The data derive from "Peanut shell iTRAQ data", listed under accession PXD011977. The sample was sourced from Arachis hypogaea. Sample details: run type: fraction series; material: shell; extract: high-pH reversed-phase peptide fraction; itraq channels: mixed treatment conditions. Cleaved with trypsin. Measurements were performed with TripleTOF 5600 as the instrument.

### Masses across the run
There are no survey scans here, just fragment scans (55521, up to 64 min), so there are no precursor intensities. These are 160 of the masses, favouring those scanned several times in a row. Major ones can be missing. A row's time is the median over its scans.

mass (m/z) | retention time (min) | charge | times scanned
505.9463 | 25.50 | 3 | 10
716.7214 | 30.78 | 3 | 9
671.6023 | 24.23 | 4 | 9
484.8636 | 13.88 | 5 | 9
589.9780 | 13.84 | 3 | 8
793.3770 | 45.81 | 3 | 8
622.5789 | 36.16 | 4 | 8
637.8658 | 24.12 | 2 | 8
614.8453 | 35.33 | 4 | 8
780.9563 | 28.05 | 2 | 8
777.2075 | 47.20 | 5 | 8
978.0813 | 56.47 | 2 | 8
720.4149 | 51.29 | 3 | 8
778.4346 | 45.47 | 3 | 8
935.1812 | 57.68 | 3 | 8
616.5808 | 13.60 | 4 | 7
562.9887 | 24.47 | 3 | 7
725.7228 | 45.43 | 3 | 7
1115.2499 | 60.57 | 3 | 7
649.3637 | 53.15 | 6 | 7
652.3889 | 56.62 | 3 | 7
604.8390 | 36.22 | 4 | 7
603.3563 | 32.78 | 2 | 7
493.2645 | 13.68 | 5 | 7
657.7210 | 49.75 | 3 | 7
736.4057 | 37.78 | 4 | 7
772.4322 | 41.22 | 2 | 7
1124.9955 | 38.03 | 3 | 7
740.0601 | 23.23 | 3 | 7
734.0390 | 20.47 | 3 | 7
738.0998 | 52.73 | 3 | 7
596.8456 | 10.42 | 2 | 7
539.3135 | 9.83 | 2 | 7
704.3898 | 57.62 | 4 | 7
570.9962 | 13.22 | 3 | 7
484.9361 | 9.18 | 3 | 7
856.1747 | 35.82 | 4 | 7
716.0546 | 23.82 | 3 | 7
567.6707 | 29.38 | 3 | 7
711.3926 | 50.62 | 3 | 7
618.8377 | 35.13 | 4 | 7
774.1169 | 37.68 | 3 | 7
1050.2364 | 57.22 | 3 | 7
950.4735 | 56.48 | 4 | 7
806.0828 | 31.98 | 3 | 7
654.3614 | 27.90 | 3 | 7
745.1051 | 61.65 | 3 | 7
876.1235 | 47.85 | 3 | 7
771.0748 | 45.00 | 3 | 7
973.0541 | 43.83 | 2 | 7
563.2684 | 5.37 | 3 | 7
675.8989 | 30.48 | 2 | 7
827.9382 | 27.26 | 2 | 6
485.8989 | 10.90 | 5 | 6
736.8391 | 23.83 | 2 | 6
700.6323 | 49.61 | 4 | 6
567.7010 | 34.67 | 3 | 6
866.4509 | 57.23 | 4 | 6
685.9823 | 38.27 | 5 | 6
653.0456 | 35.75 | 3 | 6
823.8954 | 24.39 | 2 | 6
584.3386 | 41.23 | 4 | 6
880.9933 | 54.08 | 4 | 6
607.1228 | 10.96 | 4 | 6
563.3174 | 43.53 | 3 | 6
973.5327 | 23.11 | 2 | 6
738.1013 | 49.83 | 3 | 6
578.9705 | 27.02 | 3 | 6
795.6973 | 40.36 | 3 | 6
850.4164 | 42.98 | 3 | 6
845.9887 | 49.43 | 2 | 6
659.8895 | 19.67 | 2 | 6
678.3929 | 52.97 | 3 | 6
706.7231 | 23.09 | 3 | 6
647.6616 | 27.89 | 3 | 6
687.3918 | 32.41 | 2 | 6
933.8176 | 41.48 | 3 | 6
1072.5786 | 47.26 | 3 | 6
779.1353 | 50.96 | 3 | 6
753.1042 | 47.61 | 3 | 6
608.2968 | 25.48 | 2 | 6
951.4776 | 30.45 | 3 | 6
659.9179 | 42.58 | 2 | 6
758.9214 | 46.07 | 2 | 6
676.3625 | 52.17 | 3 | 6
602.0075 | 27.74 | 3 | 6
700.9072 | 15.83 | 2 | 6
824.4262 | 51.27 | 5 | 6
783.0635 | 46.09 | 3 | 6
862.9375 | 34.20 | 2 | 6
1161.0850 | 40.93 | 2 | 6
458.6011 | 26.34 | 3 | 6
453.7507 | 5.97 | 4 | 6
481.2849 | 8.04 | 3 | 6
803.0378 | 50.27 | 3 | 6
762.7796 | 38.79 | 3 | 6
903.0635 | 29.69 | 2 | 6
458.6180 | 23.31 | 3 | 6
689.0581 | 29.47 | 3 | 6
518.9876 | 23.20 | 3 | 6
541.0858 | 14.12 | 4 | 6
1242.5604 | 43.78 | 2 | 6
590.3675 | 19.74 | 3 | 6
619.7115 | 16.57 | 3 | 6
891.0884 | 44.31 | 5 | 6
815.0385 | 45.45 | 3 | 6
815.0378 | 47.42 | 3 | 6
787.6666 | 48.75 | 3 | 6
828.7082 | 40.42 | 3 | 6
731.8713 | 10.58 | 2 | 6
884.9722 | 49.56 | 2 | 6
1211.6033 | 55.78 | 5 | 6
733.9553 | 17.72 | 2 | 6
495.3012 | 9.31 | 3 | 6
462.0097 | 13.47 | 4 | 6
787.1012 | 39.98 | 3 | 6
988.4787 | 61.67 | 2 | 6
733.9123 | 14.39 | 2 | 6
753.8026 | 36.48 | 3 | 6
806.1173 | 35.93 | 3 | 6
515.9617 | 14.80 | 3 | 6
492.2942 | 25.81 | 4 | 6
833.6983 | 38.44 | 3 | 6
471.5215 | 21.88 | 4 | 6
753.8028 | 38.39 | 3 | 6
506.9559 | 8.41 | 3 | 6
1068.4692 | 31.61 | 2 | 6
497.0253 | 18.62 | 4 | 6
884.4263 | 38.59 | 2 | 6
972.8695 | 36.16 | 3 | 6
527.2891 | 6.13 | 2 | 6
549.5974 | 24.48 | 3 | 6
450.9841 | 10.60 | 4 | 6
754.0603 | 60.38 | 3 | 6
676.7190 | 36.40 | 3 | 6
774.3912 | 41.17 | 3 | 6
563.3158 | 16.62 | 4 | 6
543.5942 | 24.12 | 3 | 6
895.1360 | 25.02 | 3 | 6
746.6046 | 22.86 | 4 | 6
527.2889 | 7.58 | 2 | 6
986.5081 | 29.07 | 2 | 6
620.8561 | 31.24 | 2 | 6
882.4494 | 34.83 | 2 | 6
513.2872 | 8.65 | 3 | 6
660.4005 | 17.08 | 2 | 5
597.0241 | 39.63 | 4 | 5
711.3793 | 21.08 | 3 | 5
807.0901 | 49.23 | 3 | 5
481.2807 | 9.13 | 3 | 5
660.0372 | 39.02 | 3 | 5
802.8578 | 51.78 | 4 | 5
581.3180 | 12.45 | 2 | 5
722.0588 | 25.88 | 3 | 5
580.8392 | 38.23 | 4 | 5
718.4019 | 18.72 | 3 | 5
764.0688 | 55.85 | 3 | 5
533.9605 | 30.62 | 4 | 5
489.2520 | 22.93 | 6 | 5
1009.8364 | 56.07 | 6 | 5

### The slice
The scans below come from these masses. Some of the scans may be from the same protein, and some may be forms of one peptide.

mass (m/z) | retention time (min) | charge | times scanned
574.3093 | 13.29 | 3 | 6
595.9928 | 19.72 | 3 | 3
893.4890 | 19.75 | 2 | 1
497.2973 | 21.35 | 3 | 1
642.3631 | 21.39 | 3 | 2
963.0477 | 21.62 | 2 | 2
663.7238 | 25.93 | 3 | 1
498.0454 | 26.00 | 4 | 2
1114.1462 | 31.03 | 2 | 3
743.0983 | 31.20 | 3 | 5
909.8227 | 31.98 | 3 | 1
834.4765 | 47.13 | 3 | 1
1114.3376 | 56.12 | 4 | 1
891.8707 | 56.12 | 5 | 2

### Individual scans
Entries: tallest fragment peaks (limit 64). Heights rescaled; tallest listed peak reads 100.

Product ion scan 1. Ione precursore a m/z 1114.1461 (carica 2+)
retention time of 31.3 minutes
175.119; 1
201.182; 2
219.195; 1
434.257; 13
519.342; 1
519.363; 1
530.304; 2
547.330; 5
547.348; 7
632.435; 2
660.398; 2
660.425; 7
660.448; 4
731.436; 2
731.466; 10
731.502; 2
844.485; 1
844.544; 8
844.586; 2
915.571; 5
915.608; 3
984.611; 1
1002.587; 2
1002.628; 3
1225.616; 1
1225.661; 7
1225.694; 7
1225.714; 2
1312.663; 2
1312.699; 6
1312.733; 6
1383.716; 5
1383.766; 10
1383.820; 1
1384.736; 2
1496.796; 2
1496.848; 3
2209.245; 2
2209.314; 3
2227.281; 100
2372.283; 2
Explained peaks: 175.12 [y1 +R] | 530.30 [y4 +QLN] | 1225.66 [y11] | 1312.70 [y12 +S] | 1383.72 [y13 +A] | 1496.80 [y14 +I] | 434.26 [b1 +[iTRAQ8plex]-E] | 547.35 [b2 +L] | 660.43 [b3 +I] | 731.47 [b4 +A] | 844.54 [b5 +I] | 915.57 [b6 +A] | 1002.63 [b7 +S] | 1383.82 [b11] | 984.61 [b7-H2O] | 519.34 [a2] | 632.44 [a3] | 2227.28 [p]
Assignment: [iTRAQ8plex]-ELIAIASPGQVSQVQLNR
How sure: 99%

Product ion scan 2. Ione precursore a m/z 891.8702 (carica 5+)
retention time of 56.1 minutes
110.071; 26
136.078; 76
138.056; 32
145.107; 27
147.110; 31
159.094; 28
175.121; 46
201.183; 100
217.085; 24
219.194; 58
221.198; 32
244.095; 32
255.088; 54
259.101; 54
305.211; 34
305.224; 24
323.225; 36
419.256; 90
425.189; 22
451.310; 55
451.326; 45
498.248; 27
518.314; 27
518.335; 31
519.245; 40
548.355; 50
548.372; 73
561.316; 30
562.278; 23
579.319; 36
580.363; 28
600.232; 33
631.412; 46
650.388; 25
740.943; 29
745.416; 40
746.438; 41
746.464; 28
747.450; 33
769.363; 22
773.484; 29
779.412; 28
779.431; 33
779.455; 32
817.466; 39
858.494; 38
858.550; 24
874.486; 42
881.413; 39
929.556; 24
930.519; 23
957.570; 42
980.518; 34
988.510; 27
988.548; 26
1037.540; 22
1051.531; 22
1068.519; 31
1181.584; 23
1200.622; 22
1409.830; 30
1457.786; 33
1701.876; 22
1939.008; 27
Explained peaks: 451.33 [y1 +K[iTRAQ8plex]] | 548.37 [y2 +P] | 1037.54 [y27 3+] | 419.26 [b1 +[iTRAQ8plex]-N] | 518.31 [b2 +V] | 631.41 [b3 +L] | 746.44 [b4 +D] | 874.49 [b5 +Q] | 988.55 [b6 +N] | 1457.79 [b10] | 305.21 [whole tag]
Assignment: [iTRAQ8plex]-NVLDQNIENLTSSRPPLVDDLFGDFSGSVGATNEPK[iTRAQ8plex] picked at isotope +1
How sure: 80%
Competing matches: [iTRAQ8plex]-NVLDQNIENLTSSRPPLVDDLFGDFSGSVGATN[Deamidated]EPK[iTRAQ8plex], 5%
The 1 Da shift has two readings: isotope or deamidation.

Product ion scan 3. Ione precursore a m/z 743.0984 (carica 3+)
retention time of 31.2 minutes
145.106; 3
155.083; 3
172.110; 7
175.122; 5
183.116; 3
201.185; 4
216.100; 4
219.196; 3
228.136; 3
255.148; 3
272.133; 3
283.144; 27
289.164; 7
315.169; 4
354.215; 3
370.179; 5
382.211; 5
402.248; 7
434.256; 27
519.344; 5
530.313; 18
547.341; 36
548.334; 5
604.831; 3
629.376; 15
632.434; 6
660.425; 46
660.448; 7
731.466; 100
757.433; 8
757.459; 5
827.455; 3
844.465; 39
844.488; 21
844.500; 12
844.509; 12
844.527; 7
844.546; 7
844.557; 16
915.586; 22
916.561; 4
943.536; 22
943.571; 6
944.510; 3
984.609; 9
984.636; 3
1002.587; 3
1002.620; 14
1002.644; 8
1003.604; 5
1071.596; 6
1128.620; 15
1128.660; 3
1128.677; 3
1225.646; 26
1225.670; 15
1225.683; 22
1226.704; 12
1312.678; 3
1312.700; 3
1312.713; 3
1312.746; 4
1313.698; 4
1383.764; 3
The same neutral mass as scan 1, at another charge and at about the same time. Recurring here: scan 1's b4, b5, b6, b7, y1, y4, y11 and y12.
Explained peaks: 175.12 [y1 +R] | 289.16 [y2 +N] | 402.25 [y3 +L] | 530.31 [y4 +Q] | 629.38 [y5 +V] | 757.43 [y6 +Q] | 844.47 [y7 +S] | 943.54 [y8 +V] | 1071.60 [y9 +Q] | 1128.62 [y10 +G] | 1225.67 [y11 +P] | 1312.70 [y12 +S] | 434.26 [b1 +[iTRAQ8plex]-E] | 547.34 [b2 +L] | 660.43 [b3 +I] | 731.47 [b4 +A] | 844.55 [b5 +I] | 915.59 [b6 +A] | 1002.62 [b7 +S] | 272.13 [y2-NH3] | 604.83 [y11-NH3 2+] | 984.61 [b7-H2O] | 519.34 [a2] | 632.43 [a3] | 155.08 [int PG] | 216.10 [int SQ] | 228.14 [int QV] | 283.14 [int PGQ] | 315.17 [int QVS] | 382.21 [int PGQV] | 1313.70 [y12 isotope]
Assignment: [iTRAQ8plex]-ELIAIASPGQVSQVQLNR
How sure: 99%

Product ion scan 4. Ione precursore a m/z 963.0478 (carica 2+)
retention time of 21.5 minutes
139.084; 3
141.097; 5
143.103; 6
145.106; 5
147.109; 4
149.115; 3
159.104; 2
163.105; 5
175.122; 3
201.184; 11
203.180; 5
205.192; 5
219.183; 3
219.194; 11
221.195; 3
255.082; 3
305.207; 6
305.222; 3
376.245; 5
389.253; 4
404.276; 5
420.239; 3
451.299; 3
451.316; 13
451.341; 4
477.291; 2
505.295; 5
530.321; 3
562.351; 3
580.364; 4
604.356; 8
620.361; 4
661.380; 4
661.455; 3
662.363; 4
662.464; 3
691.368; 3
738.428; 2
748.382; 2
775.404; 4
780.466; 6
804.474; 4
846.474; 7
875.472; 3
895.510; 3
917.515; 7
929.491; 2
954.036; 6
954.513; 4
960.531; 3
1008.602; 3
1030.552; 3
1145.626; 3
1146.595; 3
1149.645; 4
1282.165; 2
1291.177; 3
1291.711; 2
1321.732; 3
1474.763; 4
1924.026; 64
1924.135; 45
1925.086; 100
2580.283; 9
Explained peaks: 451.32 [y1 +K[iTRAQ8plex]] | 580.36 [y2 +E] | 780.47 [y4 +SL] | 895.51 [y5 +D] | 1008.60 [y6 +I] | 1321.73 [y10] | 376.25 [b1 +[iTRAQ8plex]-A] | 505.30 [b2 +E] | 604.36 [b3 +V] | 661.38 [b4 +G] | 846.47 [b6 +NA] | 917.52 [b7 +A] | 1145.63 [b9 +ID] | 1474.76 [b12 +SLE] | 562.35 [y2-H2O] | 477.29 [a2] | 954.04 [p-H2O 2+] | 954.51 [p-NH3 2+] | 1925.09 [p]
Assignment: [iTRAQ8plex]-AEVGNAAIDSLEK[iTRAQ8plex]
How sure: 99%

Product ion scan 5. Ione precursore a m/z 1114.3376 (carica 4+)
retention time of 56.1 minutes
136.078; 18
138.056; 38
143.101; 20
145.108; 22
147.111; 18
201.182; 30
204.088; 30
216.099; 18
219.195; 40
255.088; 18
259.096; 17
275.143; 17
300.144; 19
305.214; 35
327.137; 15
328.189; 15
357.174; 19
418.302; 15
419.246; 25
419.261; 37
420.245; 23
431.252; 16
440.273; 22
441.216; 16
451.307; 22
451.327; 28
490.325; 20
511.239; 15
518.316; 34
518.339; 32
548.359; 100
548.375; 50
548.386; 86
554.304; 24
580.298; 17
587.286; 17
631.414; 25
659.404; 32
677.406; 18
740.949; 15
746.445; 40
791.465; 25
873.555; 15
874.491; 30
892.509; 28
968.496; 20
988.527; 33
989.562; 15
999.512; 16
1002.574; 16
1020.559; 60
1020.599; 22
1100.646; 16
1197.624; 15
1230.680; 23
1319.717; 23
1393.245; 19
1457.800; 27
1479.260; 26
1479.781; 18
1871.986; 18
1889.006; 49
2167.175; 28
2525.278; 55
Explained peaks: 451.33 [y1 +K[iTRAQ8plex]] | 548.38 [y2 +P] | 677.41 [y3 +E] | 791.47 [y4 +N] | 892.51 [y5 +T] | 1020.56 [y7 +GA] | 419.26 [b1 +[iTRAQ8plex]-N] | 518.32 [b2 +V] | 631.41 [b3 +L] | 746.45 [b4 +D] | 874.49 [b5 +Q] | 988.53 [b6 +N] | 1230.68 [b8 +IE] | 1457.80 [b10 +NL] | 1889.01 [b14] | 2525.28 [b20] | 1319.72 [b21 2+ +L] | 1393.25 [b22 2+ +F] | 1479.26 [b24 2+ +GD] | 659.40 [y3-H2O] | 1002.57 [y7-H2O] | 1479.78 [y12-H2O] | 1871.99 [b14-NH3] | 490.33 [a2] | 216.10 [int TN] | 328.19 [int VLD] | 305.21 [whole tag]
Assignment: [iTRAQ8plex]-NVLDQNIENLTSSRPPLVDDLFGDFSGSVGATNEPK[iTRAQ8plex]
How sure: 99%

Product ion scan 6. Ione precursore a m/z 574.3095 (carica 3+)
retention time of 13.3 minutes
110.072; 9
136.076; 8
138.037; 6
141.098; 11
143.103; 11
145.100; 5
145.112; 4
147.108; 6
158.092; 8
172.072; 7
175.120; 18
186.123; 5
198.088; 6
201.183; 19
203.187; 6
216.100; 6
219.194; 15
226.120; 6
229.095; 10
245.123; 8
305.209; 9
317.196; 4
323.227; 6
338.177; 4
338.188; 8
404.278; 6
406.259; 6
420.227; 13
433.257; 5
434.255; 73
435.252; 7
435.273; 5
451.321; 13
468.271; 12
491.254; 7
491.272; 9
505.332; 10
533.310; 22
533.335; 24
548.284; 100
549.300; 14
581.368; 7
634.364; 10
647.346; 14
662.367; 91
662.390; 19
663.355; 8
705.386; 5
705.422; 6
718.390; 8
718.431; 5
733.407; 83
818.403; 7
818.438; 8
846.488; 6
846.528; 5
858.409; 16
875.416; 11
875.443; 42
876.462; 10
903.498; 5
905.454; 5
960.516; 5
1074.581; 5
Explained peaks: 175.12 [y1 +R] | 420.23 [y4 +SAS] | 491.25 [y5 +A] | 548.28 [y6 +G] | 647.35 [y7 +V] | 818.40 [y9 +GN] | 875.44 [y10 +G] | 434.26 [b1 +[iTRAQ8plex]-E] | 662.37 [b3 +VE] | 733.41 [b4 +A] | 846.49 [b5 +I] | 903.50 [b6 +G] | 960.52 [b7 +G] | 1074.58 [b8 +N] | 158.09 [y1-NH3] | 245.12 [y2-NH3] | 858.41 [y10-NH3] | 406.26 [a1] | 505.33 [a2] | 634.36 [a3] | 172.07 [int GN] | 198.09 [int GAS-H2O] | 216.10 [int GAS] | 229.10 [int GGN]
Assignment: [iTRAQ8plex]-EVEAIGGNVGASASR
How sure: 99%

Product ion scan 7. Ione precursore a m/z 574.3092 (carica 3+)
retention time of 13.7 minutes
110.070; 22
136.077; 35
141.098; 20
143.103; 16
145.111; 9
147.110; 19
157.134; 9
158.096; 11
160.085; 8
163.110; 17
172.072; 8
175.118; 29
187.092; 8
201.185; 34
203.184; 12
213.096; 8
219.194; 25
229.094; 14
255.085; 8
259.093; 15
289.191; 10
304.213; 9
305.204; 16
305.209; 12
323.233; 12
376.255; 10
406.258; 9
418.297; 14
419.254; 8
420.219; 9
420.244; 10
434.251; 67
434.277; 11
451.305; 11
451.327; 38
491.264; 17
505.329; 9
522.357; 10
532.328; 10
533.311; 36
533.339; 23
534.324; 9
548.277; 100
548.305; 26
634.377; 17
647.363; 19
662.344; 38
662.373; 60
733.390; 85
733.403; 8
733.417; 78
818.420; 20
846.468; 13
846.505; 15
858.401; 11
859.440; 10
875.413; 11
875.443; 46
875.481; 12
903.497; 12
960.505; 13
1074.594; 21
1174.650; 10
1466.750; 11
Same precursor as scan 6 and at about the same time. Shared peaks include scan 6's b6, b8, y1, y4, y5, y6, y9 and y10.
Explained peaks: 175.12 [y1 +R] | 420.22 [y4 +SAS] | 491.26 [y5 +A] | 548.28 [y6 +G] | 818.42 [y9 +GNV] | 875.44 [y10 +G] | 434.25 [b1 +[iTRAQ8plex]-E] | 662.37 [b3 +VE] | 733.40 [b4 +A] | 903.50 [b6 +IG] | 1074.59 [b8 +GN] | 858.40 [y10-NH3] | 406.26 [a1] | 505.33 [a2] | 634.38 [a3] | 229.09 [int GGN]
Assignment: [iTRAQ8plex]-EVEAIGGNVGASASR
How sure: 99%

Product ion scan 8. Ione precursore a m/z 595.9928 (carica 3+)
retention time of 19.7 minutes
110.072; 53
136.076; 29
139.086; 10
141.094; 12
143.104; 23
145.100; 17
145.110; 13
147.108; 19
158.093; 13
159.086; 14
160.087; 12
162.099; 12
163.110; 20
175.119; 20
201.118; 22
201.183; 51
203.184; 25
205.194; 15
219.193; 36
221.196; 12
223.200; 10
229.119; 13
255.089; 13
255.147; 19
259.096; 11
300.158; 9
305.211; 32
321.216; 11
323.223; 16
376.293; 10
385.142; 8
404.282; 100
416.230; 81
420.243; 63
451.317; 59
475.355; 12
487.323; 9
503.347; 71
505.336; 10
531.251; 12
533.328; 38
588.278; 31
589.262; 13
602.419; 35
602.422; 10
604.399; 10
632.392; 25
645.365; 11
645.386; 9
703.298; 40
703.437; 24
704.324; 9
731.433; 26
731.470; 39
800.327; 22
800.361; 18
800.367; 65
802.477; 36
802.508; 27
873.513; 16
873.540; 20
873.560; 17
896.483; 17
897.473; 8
Explained peaks: 175.12 [y1 +R] | 416.23 [y4 +SGP] | 531.25 [y5 +N[Deamidated]] | 588.28 [y6 +G] | 703.30 [y7 +N[Deamidated]] | 800.36 [y8 +P] | 404.28 [b1 +[iTRAQ8plex]-V] | 503.35 [b2 +V] | 602.42 [b3 +V] | 731.47 [b4 +E] | 802.51 [b5 +A] | 873.54 [b6 +A] | 158.09 [y1-NH3] | 255.15 [y2-NH3] | 376.29 [a1] | 475.36 [a2] | 300.16 [int VEA] | 305.21 [whole tag]
Assignment: [iTRAQ8plex]-VVVEAALPN[Deamidated]GN[Deamidated]SGPR
How sure: 95%

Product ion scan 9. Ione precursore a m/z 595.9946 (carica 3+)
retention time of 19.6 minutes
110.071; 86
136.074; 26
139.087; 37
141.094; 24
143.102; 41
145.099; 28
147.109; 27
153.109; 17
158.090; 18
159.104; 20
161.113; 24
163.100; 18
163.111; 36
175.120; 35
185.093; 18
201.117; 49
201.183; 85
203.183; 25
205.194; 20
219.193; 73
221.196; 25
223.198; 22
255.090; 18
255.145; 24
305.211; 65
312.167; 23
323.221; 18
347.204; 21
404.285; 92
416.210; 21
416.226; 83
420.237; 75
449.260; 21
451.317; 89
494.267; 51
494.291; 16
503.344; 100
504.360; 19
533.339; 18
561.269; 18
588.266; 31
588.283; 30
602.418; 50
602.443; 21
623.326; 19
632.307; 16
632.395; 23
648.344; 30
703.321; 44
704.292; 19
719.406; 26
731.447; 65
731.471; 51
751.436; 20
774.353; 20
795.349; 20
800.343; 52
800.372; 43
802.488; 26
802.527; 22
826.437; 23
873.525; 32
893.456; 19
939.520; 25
Same precursor as scan 8 and at about the same time. Recurring here: scan 8's b2, b3, b4, b6, y1, y4, y6 and y8.
Explained peaks: 175.12 [y1 +R] | 416.23 [y4 +SGP] | 588.27 [y6 +GN[Deamidated]] | 800.34 [y8 +PN[Deamidated]] | 404.29 [b1 +[iTRAQ8plex]-V] | 503.34 [b2 +V] | 602.42 [b3 +V] | 731.47 [b4 +E] | 802.49 [b5 +A] | 873.53 [b6 +A] | 158.09 [y1-NH3] | 255.15 [y2-NH3] | 312.17 [y3-NH3] | 305.21 [whole tag]
Assignment: [iTRAQ8plex]-VVVEAALPN[Deamidated]GN[Deamidated]SGPR
How sure: 98%

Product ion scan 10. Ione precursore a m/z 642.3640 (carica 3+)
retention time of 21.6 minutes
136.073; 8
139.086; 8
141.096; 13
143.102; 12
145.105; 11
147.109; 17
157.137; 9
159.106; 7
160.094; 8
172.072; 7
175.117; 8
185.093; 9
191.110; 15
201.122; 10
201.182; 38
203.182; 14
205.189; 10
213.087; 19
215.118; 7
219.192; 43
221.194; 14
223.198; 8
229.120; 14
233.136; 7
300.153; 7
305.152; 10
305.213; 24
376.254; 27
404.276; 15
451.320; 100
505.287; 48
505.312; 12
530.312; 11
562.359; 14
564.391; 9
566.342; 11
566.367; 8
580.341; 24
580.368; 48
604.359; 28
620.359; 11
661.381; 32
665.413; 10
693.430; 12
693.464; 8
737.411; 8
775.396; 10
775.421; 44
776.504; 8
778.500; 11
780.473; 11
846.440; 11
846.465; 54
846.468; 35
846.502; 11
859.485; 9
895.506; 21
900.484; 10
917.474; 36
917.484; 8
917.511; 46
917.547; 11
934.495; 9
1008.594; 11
Same neutral mass as scan 4, in a different charge state and at about the same time. Recurring here: scan 4's b4, b6, b7, y1, y2, y4, y5 and y6.
Explained peaks: 451.32 [y1 +K[iTRAQ8plex]] | 580.37 [y2 +E] | 780.47 [y4 +SL] | 895.51 [y5 +D] | 1008.59 [y6 +I] | 376.25 [b1 +[iTRAQ8plex]-A] | 505.29 [b2 +E] | 604.36 [b3 +V] | 661.38 [b4 +G] | 775.42 [b5 +N] | 846.47 [b6 +A] | 917.51 [b7 +A] | 562.36 [y2-H2O] | 900.48 [b7-NH3] | 172.07 [int GN] | 201.12 [int SL] | 229.12 [int EV] | 305.21 [whole tag]
Assignment: [iTRAQ8plex]-AEVGNAAIDSLEK[iTRAQ8plex]
How sure: 99%

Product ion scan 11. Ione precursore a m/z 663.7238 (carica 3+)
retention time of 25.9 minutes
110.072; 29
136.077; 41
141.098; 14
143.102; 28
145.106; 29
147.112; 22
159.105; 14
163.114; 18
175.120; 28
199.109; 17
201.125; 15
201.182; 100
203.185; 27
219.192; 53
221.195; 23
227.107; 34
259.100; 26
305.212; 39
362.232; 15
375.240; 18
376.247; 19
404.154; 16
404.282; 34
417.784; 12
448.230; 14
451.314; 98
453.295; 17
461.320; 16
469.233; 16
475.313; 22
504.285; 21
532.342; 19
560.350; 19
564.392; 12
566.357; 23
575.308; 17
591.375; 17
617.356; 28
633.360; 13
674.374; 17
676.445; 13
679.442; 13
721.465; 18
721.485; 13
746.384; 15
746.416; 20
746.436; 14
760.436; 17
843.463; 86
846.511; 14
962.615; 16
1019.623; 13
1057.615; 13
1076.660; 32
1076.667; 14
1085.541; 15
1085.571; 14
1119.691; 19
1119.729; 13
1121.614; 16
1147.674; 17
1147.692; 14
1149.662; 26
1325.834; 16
Explained peaks: 451.31 [y1 +K[iTRAQ8plex]] | 564.39 [y2 +L] | 362.23 [b1 +[iTRAQ8plex]-G] | 633.36 [b3 +RD] | 575.31 [b7 2+] | 136.08 [immonium Y] | 305.21 [whole tag]
Assignment: [iTRAQ8plex]-GRDQIFQIYLK[iTRAQ8plex]
How sure: 50%
Another precursor seems to contribute: [iTRAQ8plex]-RFLIAGGGAPEIELSR, charge 3, m/z 664.05; its peaks: 617.36 [y5] | 1019.62 [b7] | 1085.54 [y11] | 1147.67 [b9]

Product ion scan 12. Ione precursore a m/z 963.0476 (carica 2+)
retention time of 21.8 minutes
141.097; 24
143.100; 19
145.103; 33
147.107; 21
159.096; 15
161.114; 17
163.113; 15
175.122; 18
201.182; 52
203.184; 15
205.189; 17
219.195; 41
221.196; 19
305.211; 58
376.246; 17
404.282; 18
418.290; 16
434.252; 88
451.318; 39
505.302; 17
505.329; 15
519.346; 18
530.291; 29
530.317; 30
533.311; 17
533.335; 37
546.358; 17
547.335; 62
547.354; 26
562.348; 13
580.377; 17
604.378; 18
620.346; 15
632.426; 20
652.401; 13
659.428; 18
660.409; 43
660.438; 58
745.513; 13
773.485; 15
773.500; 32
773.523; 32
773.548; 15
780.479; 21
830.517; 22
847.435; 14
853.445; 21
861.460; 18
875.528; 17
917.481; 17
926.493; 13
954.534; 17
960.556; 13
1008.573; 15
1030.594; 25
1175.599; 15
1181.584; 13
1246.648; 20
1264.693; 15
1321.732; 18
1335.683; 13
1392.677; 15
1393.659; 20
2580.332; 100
Same precursor as scan 4 and at about the same time. Recurring here: scan 4's b1, b2, y1, y4 and y10.
Explained peaks: 451.32 [y1 +K[iTRAQ8plex]] | 780.48 [y4 +SLE] | 1008.57 [y6 +ID] | 1264.69 [y9 +NAA] | 1321.73 [y10 +G] | 376.25 [b1 +[iTRAQ8plex]-A] | 505.30 [b2 +E] | 917.48 [b7] | 1030.59 [b8 +I] | 562.35 [y2-H2O] | 954.53 [p-NH3 2+] | 305.21 [whole tag]
Assignment: [iTRAQ8plex]-AEVGNAAIDSLEK[iTRAQ8plex]
How sure: 90%

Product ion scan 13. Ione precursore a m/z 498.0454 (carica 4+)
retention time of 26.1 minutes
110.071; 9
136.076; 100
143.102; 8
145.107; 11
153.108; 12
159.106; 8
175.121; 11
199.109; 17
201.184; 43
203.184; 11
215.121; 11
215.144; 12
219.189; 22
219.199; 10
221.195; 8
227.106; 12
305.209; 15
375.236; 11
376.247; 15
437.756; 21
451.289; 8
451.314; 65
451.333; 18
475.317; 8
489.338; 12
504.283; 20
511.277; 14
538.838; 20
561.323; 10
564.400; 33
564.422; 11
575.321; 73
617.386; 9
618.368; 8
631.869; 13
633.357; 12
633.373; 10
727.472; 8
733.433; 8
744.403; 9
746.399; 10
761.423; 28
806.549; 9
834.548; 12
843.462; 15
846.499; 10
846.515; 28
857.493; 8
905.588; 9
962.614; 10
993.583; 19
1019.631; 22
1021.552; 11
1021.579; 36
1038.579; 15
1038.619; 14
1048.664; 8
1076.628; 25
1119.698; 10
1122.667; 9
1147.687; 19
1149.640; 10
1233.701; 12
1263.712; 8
Explained peaks: 451.31 [y1 +K[iTRAQ8plex]] | 564.40 [y2 +L] | 727.47 [y3 +Y] | 633.36 [b3 +[iTRAQ8plex]-GRD] | 761.42 [b4 +Q] | 437.76 [b5 2+ +I] | 1021.58 [b6 +F] | 1149.64 [b7 +Q] | 575.32 [b7 2+] | 631.87 [b8 2+ +I] | 744.40 [b4-NH3] | 857.49 [b5-NH3] | 733.43 [a4] | 993.58 [a6] | 136.08 [immonium Y]
Assignment: [iTRAQ8plex]-GRDQIFQIYLK[iTRAQ8plex]
How sure: 90%

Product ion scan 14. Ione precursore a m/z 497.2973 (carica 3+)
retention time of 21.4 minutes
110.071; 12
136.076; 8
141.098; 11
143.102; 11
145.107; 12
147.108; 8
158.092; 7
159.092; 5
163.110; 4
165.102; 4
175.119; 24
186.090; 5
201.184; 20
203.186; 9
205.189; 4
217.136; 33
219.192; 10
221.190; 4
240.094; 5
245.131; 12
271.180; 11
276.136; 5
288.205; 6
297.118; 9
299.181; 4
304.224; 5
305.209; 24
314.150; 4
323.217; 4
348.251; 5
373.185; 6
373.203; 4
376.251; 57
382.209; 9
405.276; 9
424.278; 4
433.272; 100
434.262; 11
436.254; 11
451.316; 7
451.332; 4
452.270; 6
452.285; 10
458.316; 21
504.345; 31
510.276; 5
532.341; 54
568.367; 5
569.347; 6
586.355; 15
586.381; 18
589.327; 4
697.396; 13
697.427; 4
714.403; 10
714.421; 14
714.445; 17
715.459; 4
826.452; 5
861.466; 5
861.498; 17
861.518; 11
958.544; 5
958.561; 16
Explained peaks: 175.12 [y1 +R] | 288.21 [y2 +I] | 458.32 [y4 +GL] | 714.42 [y6 +QQ] | 861.50 [y7 +F] | 958.54 [y8 +P] | 376.25 [b1 +[iTRAQ8plex]-A] | 433.27 [b2 +G] | 532.34 [b3 +V] | 158.09 [y1-NH3] | 271.18 [y2-NH3] | 569.35 [y5-NH3] | 697.40 [y6-NH3] | 348.25 [a1] | 405.28 [a2] | 504.35 [a3] | 217.14 [int PF-CO] | 245.13 [int PF] | 276.14 [int FQ] | 314.15 [int QQG] | 373.19 [int PFQ]
Assignment: [iTRAQ8plex]-AGVPFQQGLIR
How sure: 99%

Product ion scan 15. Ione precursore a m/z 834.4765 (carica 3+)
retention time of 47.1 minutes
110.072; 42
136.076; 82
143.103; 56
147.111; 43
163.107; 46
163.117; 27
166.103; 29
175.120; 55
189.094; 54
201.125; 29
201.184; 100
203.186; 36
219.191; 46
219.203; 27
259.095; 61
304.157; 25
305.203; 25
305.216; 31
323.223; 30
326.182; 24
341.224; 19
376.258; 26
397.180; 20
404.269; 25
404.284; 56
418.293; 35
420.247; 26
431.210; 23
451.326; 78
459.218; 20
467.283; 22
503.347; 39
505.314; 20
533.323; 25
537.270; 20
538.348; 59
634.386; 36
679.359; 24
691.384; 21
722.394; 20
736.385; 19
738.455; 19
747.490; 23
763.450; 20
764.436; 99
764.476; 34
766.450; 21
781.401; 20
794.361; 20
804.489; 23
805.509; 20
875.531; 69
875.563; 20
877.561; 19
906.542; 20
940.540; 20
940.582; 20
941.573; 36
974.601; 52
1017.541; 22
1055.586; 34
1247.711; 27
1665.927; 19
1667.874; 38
Explained peaks: 451.33 [y1 +K[iTRAQ8plex]] | 538.35 [y2 +S] | 764.44 [y4 +PE] | 404.28 [b1 +[iTRAQ8plex]-V] | 503.35 [b2 +V] | 634.39 [b3 +M] | 804.49 [b5 +LG] | 875.53 [b6 +A] | 974.60 [b7 +V] | 1247.71 [b10 +SGE] | 136.08 [immonium Y]
Assignment: [iTRAQ8plex]-VVMLGAVSGEYTLLPESK[iTRAQ8plex]
How sure: 99%

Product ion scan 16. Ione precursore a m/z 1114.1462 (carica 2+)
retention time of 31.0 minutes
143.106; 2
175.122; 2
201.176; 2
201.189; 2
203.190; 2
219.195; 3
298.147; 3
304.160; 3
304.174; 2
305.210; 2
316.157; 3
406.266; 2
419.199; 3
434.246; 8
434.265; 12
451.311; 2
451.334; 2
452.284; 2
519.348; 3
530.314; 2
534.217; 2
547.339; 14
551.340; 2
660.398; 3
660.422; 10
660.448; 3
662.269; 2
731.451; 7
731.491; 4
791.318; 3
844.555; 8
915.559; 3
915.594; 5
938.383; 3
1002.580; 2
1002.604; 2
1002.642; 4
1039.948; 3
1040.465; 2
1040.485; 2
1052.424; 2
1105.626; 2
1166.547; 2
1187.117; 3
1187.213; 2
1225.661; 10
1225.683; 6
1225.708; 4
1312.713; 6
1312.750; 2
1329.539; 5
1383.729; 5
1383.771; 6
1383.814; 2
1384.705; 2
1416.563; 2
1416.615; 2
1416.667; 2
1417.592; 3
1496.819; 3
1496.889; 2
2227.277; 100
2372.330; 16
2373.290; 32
The same precursor as scan 1 and at about the same time. The peaks in common include that scan's b4, b5, b11, y4, y11, y12, y13 and y14.
Explained peaks: 530.31 [y4] | 1225.66 [y11] | 1312.71 [y12 +S] | 1383.73 [y13 +A] | 1496.82 [y14 +I] | 547.34 [b2 +[iTRAQ8plex]-EL] | 660.42 [b3 +I] | 731.45 [b4 +A] | 844.56 [b5 +I] | 915.59 [b6 +A] | 1002.60 [b7 +S] | 1383.81 [b11] | 406.27 [a1] | 519.35 [a2] | 1105.63 [p-NH3 2+] | 2227.28 [p] | 305.21 [whole tag]
Assignment: [iTRAQ8plex]-ELIAIASPGQVSQVQLNR
How sure: 90%

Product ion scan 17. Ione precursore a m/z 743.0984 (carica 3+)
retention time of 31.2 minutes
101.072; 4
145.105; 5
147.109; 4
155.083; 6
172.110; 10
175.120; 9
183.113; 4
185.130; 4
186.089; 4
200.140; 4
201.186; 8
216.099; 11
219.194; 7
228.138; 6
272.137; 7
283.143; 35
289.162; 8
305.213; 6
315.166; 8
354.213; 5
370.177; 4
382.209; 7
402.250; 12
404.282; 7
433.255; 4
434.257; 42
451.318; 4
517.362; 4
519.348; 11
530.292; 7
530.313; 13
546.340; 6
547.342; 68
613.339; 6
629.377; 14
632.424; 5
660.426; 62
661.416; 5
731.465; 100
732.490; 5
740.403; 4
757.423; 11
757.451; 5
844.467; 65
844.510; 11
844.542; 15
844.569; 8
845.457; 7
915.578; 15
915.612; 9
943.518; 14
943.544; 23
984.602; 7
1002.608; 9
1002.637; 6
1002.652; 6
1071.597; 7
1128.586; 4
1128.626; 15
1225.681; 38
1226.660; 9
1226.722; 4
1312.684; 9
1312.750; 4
Same precursor as scan 3 and at about the same time. Shared peaks include that scan's y5, y6, y7, y8, y9, y10, y11 and y12.
Explained peaks: 175.12 [y1 +R] | 289.16 [y2 +N] | 402.25 [y3 +L] | 530.31 [y4 +Q] | 629.38 [y5 +V] | 757.42 [y6 +Q] | 844.47 [y7 +S] | 943.54 [y8 +V] | 1071.60 [y9 +Q] | 1128.63 [y10 +G] | 1225.68 [y11 +P] | 613.34 [y11 2+] | 1312.68 [y12 +S] | 434.26 [b1 +[iTRAQ8plex]-E] | 547.34 [b2 +L] | 660.43 [b3 +I] | 731.47 [b4 +A] | 844.54 [b5 +I] | 915.58 [b6 +A] | 1002.61 [b7 +S] | 272.14 [y2-NH3] | 740.40 [y6-NH3] | 984.60 [b7-H2O] | 519.35 [a2] | 632.42 [a3] | 155.08 [int PG] | 185.13 [int IA] | 186.09 [int GQ] | 216.10 [int SQ] | 283.14 [int PGQ] | 315.17 [int QVS] | 370.18 [int SPGQ] | 382.21 [int PGQV] | 101.07 [immonium Q] | 305.21 [whole tag]
Assignment: [iTRAQ8plex]-ELIAIASPGQVSQVQLNR
How sure: 99%

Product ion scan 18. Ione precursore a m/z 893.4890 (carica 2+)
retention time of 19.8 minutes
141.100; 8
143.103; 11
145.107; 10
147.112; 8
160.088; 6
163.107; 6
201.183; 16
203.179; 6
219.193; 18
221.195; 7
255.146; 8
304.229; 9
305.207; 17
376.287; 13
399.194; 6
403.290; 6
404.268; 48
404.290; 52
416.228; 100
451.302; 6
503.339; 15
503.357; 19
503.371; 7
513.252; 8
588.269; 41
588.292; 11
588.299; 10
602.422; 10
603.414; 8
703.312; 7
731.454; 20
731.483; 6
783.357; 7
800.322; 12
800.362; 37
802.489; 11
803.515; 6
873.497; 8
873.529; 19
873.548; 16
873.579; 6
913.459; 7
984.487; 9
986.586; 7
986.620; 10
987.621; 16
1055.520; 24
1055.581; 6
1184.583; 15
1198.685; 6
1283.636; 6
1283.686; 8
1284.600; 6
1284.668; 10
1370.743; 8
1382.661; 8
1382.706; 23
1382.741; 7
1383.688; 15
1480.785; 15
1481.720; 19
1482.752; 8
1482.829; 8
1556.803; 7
The same neutral mass as scan 9, in a different charge state and at about the same time. The peaks in common include that scan's b1, b2, b3, b4, b5, b6, y4 and y6.
Explained peaks: 416.23 [y4] | 588.27 [y6 +GN[Deamidated]] | 703.31 [y7 +N[Deamidated]] | 800.36 [y8 +P] | 913.46 [y9 +L] | 984.49 [y10 +A] | 1055.52 [y11 +A] | 1184.58 [y12 +E] | 1283.64 [y13 +V] | 1382.71 [y14 +V] | 404.29 [b1 +[iTRAQ8plex]-V] | 503.36 [b2 +V] | 602.42 [b3 +V] | 731.45 [b4 +E] | 802.49 [b5 +A] | 873.53 [b6 +A] | 986.62 [b7 +L] | 1198.69 [b9 +PN[Deamidated]] | 1370.74 [b11 +GN[Deamidated]] | 255.15 [y2-NH3] | 399.19 [y4-NH3] | 513.25 [y5-H2O] | 376.29 [a1]
Assignment: [iTRAQ8plex]-VVVEAALPN[Deamidated]GN[Deamidated]SGPR
How sure: 99%

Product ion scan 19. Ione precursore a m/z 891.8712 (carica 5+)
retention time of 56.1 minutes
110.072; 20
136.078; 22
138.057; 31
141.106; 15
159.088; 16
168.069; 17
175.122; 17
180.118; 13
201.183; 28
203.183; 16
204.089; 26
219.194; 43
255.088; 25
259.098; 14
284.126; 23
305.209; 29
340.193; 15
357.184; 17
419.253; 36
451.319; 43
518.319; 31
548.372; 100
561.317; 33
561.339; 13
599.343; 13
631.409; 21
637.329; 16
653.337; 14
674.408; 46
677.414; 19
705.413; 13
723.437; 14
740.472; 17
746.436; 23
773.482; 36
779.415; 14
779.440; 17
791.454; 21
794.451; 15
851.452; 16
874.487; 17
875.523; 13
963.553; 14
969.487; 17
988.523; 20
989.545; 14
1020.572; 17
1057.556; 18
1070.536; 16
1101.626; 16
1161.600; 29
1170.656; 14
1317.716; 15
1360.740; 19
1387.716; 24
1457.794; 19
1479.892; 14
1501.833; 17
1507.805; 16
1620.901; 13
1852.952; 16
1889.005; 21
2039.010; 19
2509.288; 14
Explained peaks: 451.32 [y1 +K[iTRAQ8plex]] | 548.37 [y2 +P] | 677.41 [y3 +E] | 791.45 [y4 +N] | 963.55 [y6 +AT] | 1020.57 [y7 +G] | 419.25 [b1 +[iTRAQ8plex]-N] | 518.32 [b2 +V] | 631.41 [b3 +L] | 746.44 [b4 +D] | 874.49 [b5 +Q] | 988.52 [b6 +N] | 1101.63 [b7 +I] | 1457.79 [b10 +ENL] | 1889.01 [b14]
Assignment: [iTRAQ8plex]-NVLDQNIENLTSSRPPLVDDLFGDFSGSVGATNEPK[iTRAQ8plex] picked at isotope +1
How sure: 90%

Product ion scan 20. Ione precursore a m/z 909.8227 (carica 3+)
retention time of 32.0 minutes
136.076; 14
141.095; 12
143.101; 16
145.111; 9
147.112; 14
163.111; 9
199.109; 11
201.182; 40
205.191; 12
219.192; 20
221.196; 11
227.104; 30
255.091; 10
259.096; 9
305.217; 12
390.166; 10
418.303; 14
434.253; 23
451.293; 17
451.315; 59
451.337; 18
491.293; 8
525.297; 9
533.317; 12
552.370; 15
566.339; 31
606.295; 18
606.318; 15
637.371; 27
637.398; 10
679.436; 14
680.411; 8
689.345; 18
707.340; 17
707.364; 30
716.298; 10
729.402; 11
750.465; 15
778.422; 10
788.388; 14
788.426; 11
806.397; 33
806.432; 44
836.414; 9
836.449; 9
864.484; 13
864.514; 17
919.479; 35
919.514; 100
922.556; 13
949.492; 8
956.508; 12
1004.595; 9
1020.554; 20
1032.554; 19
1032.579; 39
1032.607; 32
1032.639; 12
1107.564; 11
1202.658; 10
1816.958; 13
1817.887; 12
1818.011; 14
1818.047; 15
Explained peaks: 451.32 [y1 +K[iTRAQ8plex]] | 552.37 [y2 +T] | 680.41 [y3 +Q] | 922.56 [y5 +EL] | 418.30 [b1 +[iTRAQ8plex]-L] | 533.32 [b2 +D] | 836.41 [b5 +SES] | 949.49 [b6 +L] | 1020.55 [b7 +A] | 1107.56 [b8 +S] | 1004.60 [y6-NH3] | 566.34 [y7-H2O 2+] | 1202.66 [b9-H2O]
Assignment: [iTRAQ8plex]-LDSESLASLEDNQVELQTK[iTRAQ8plex]
How sure: 99%

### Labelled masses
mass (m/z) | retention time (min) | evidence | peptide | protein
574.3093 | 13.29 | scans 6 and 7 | [iTRAQ8plex]-EVEAIGGNVGASASR | Complex III subunit II (A0A444Y8T0)
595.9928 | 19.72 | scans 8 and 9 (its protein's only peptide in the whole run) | [iTRAQ8plex]-VVVEAALPN[Deamidated]GN[Deamidated]SGPR | Protein KAKU4 (A0A444XYE4) (rests on one peptide)
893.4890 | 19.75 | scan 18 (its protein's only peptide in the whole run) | [iTRAQ8plex]-VVVEAALPN[Deamidated]GN[Deamidated]SGPR | Protein KAKU4 (A0A444XYE4) (rests on one peptide)
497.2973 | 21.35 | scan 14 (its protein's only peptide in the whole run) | [iTRAQ8plex]-AGVPFQQGLIR | amidophosphoribosyltransferase (A0A445E319) (rests on one peptide)
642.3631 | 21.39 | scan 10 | [iTRAQ8plex]-AEVGNAAIDSLEK[iTRAQ8plex] | Dynamin-type G domain-containing protein (A0A444Z8B7)
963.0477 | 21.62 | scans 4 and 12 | [iTRAQ8plex]-AEVGNAAIDSLEK[iTRAQ8plex] | Dynamin-type G domain-containing protein (A0A444Z8B7)
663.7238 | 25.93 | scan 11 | [iTRAQ8plex]-GRDQIFQIYLK[iTRAQ8plex] (uncertain) | AAA+ ATPase domain-containing protein (A0A445E465), if the peptide is right
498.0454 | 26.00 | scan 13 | [iTRAQ8plex]-GRDQIFQIYLK[iTRAQ8plex] | AAA+ ATPase domain-containing protein (A0A445E465)
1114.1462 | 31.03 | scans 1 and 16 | [iTRAQ8plex]-ELIAIASPGQVSQVQLNR | Complex III subunit II (A0A444Y8T0)
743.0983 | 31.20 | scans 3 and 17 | [iTRAQ8plex]-ELIAIASPGQVSQVQLNR | Complex III subunit II (A0A444Y8T0)
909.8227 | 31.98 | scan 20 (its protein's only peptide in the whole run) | [iTRAQ8plex]-LDSESLASLEDNQVELQTK[iTRAQ8plex] | Srp40 C-terminal domain-containing protein (A0A445AUU6) (rests on one peptide)
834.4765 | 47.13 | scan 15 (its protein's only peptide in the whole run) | [iTRAQ8plex]-VVMLGAVSGEYTLLPESK[iTRAQ8plex] | C2 domain-containing protein (A0A444X1A4) (rests on one peptide)
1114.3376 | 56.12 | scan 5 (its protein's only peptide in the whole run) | [iTRAQ8plex]-NVLDQNIENLTSSRPPLVDDLFGDFSGSVGATNEPK[iTRAQ8plex] | VHS domain-containing protein (A0A6B9V3C6) (rests on one peptide)
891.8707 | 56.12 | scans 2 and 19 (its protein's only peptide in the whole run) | [iTRAQ8plex]-NVLDQNIENLTSSRPPLVDDLFGDFSGSVGATNEPK[iTRAQ8plex] picked at isotope +1 | VHS domain-containing protein (A0A6B9V3C6) (rests on one peptide)

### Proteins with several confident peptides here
- Scans 1, 3, 6, 7, 16 and 17: 2 peptides of Complex III subunit II (Ahy_B08g094418, A0A444Y8T0). These scans cover residues 1176-1190 and 1437-1454 of its 1541 residues.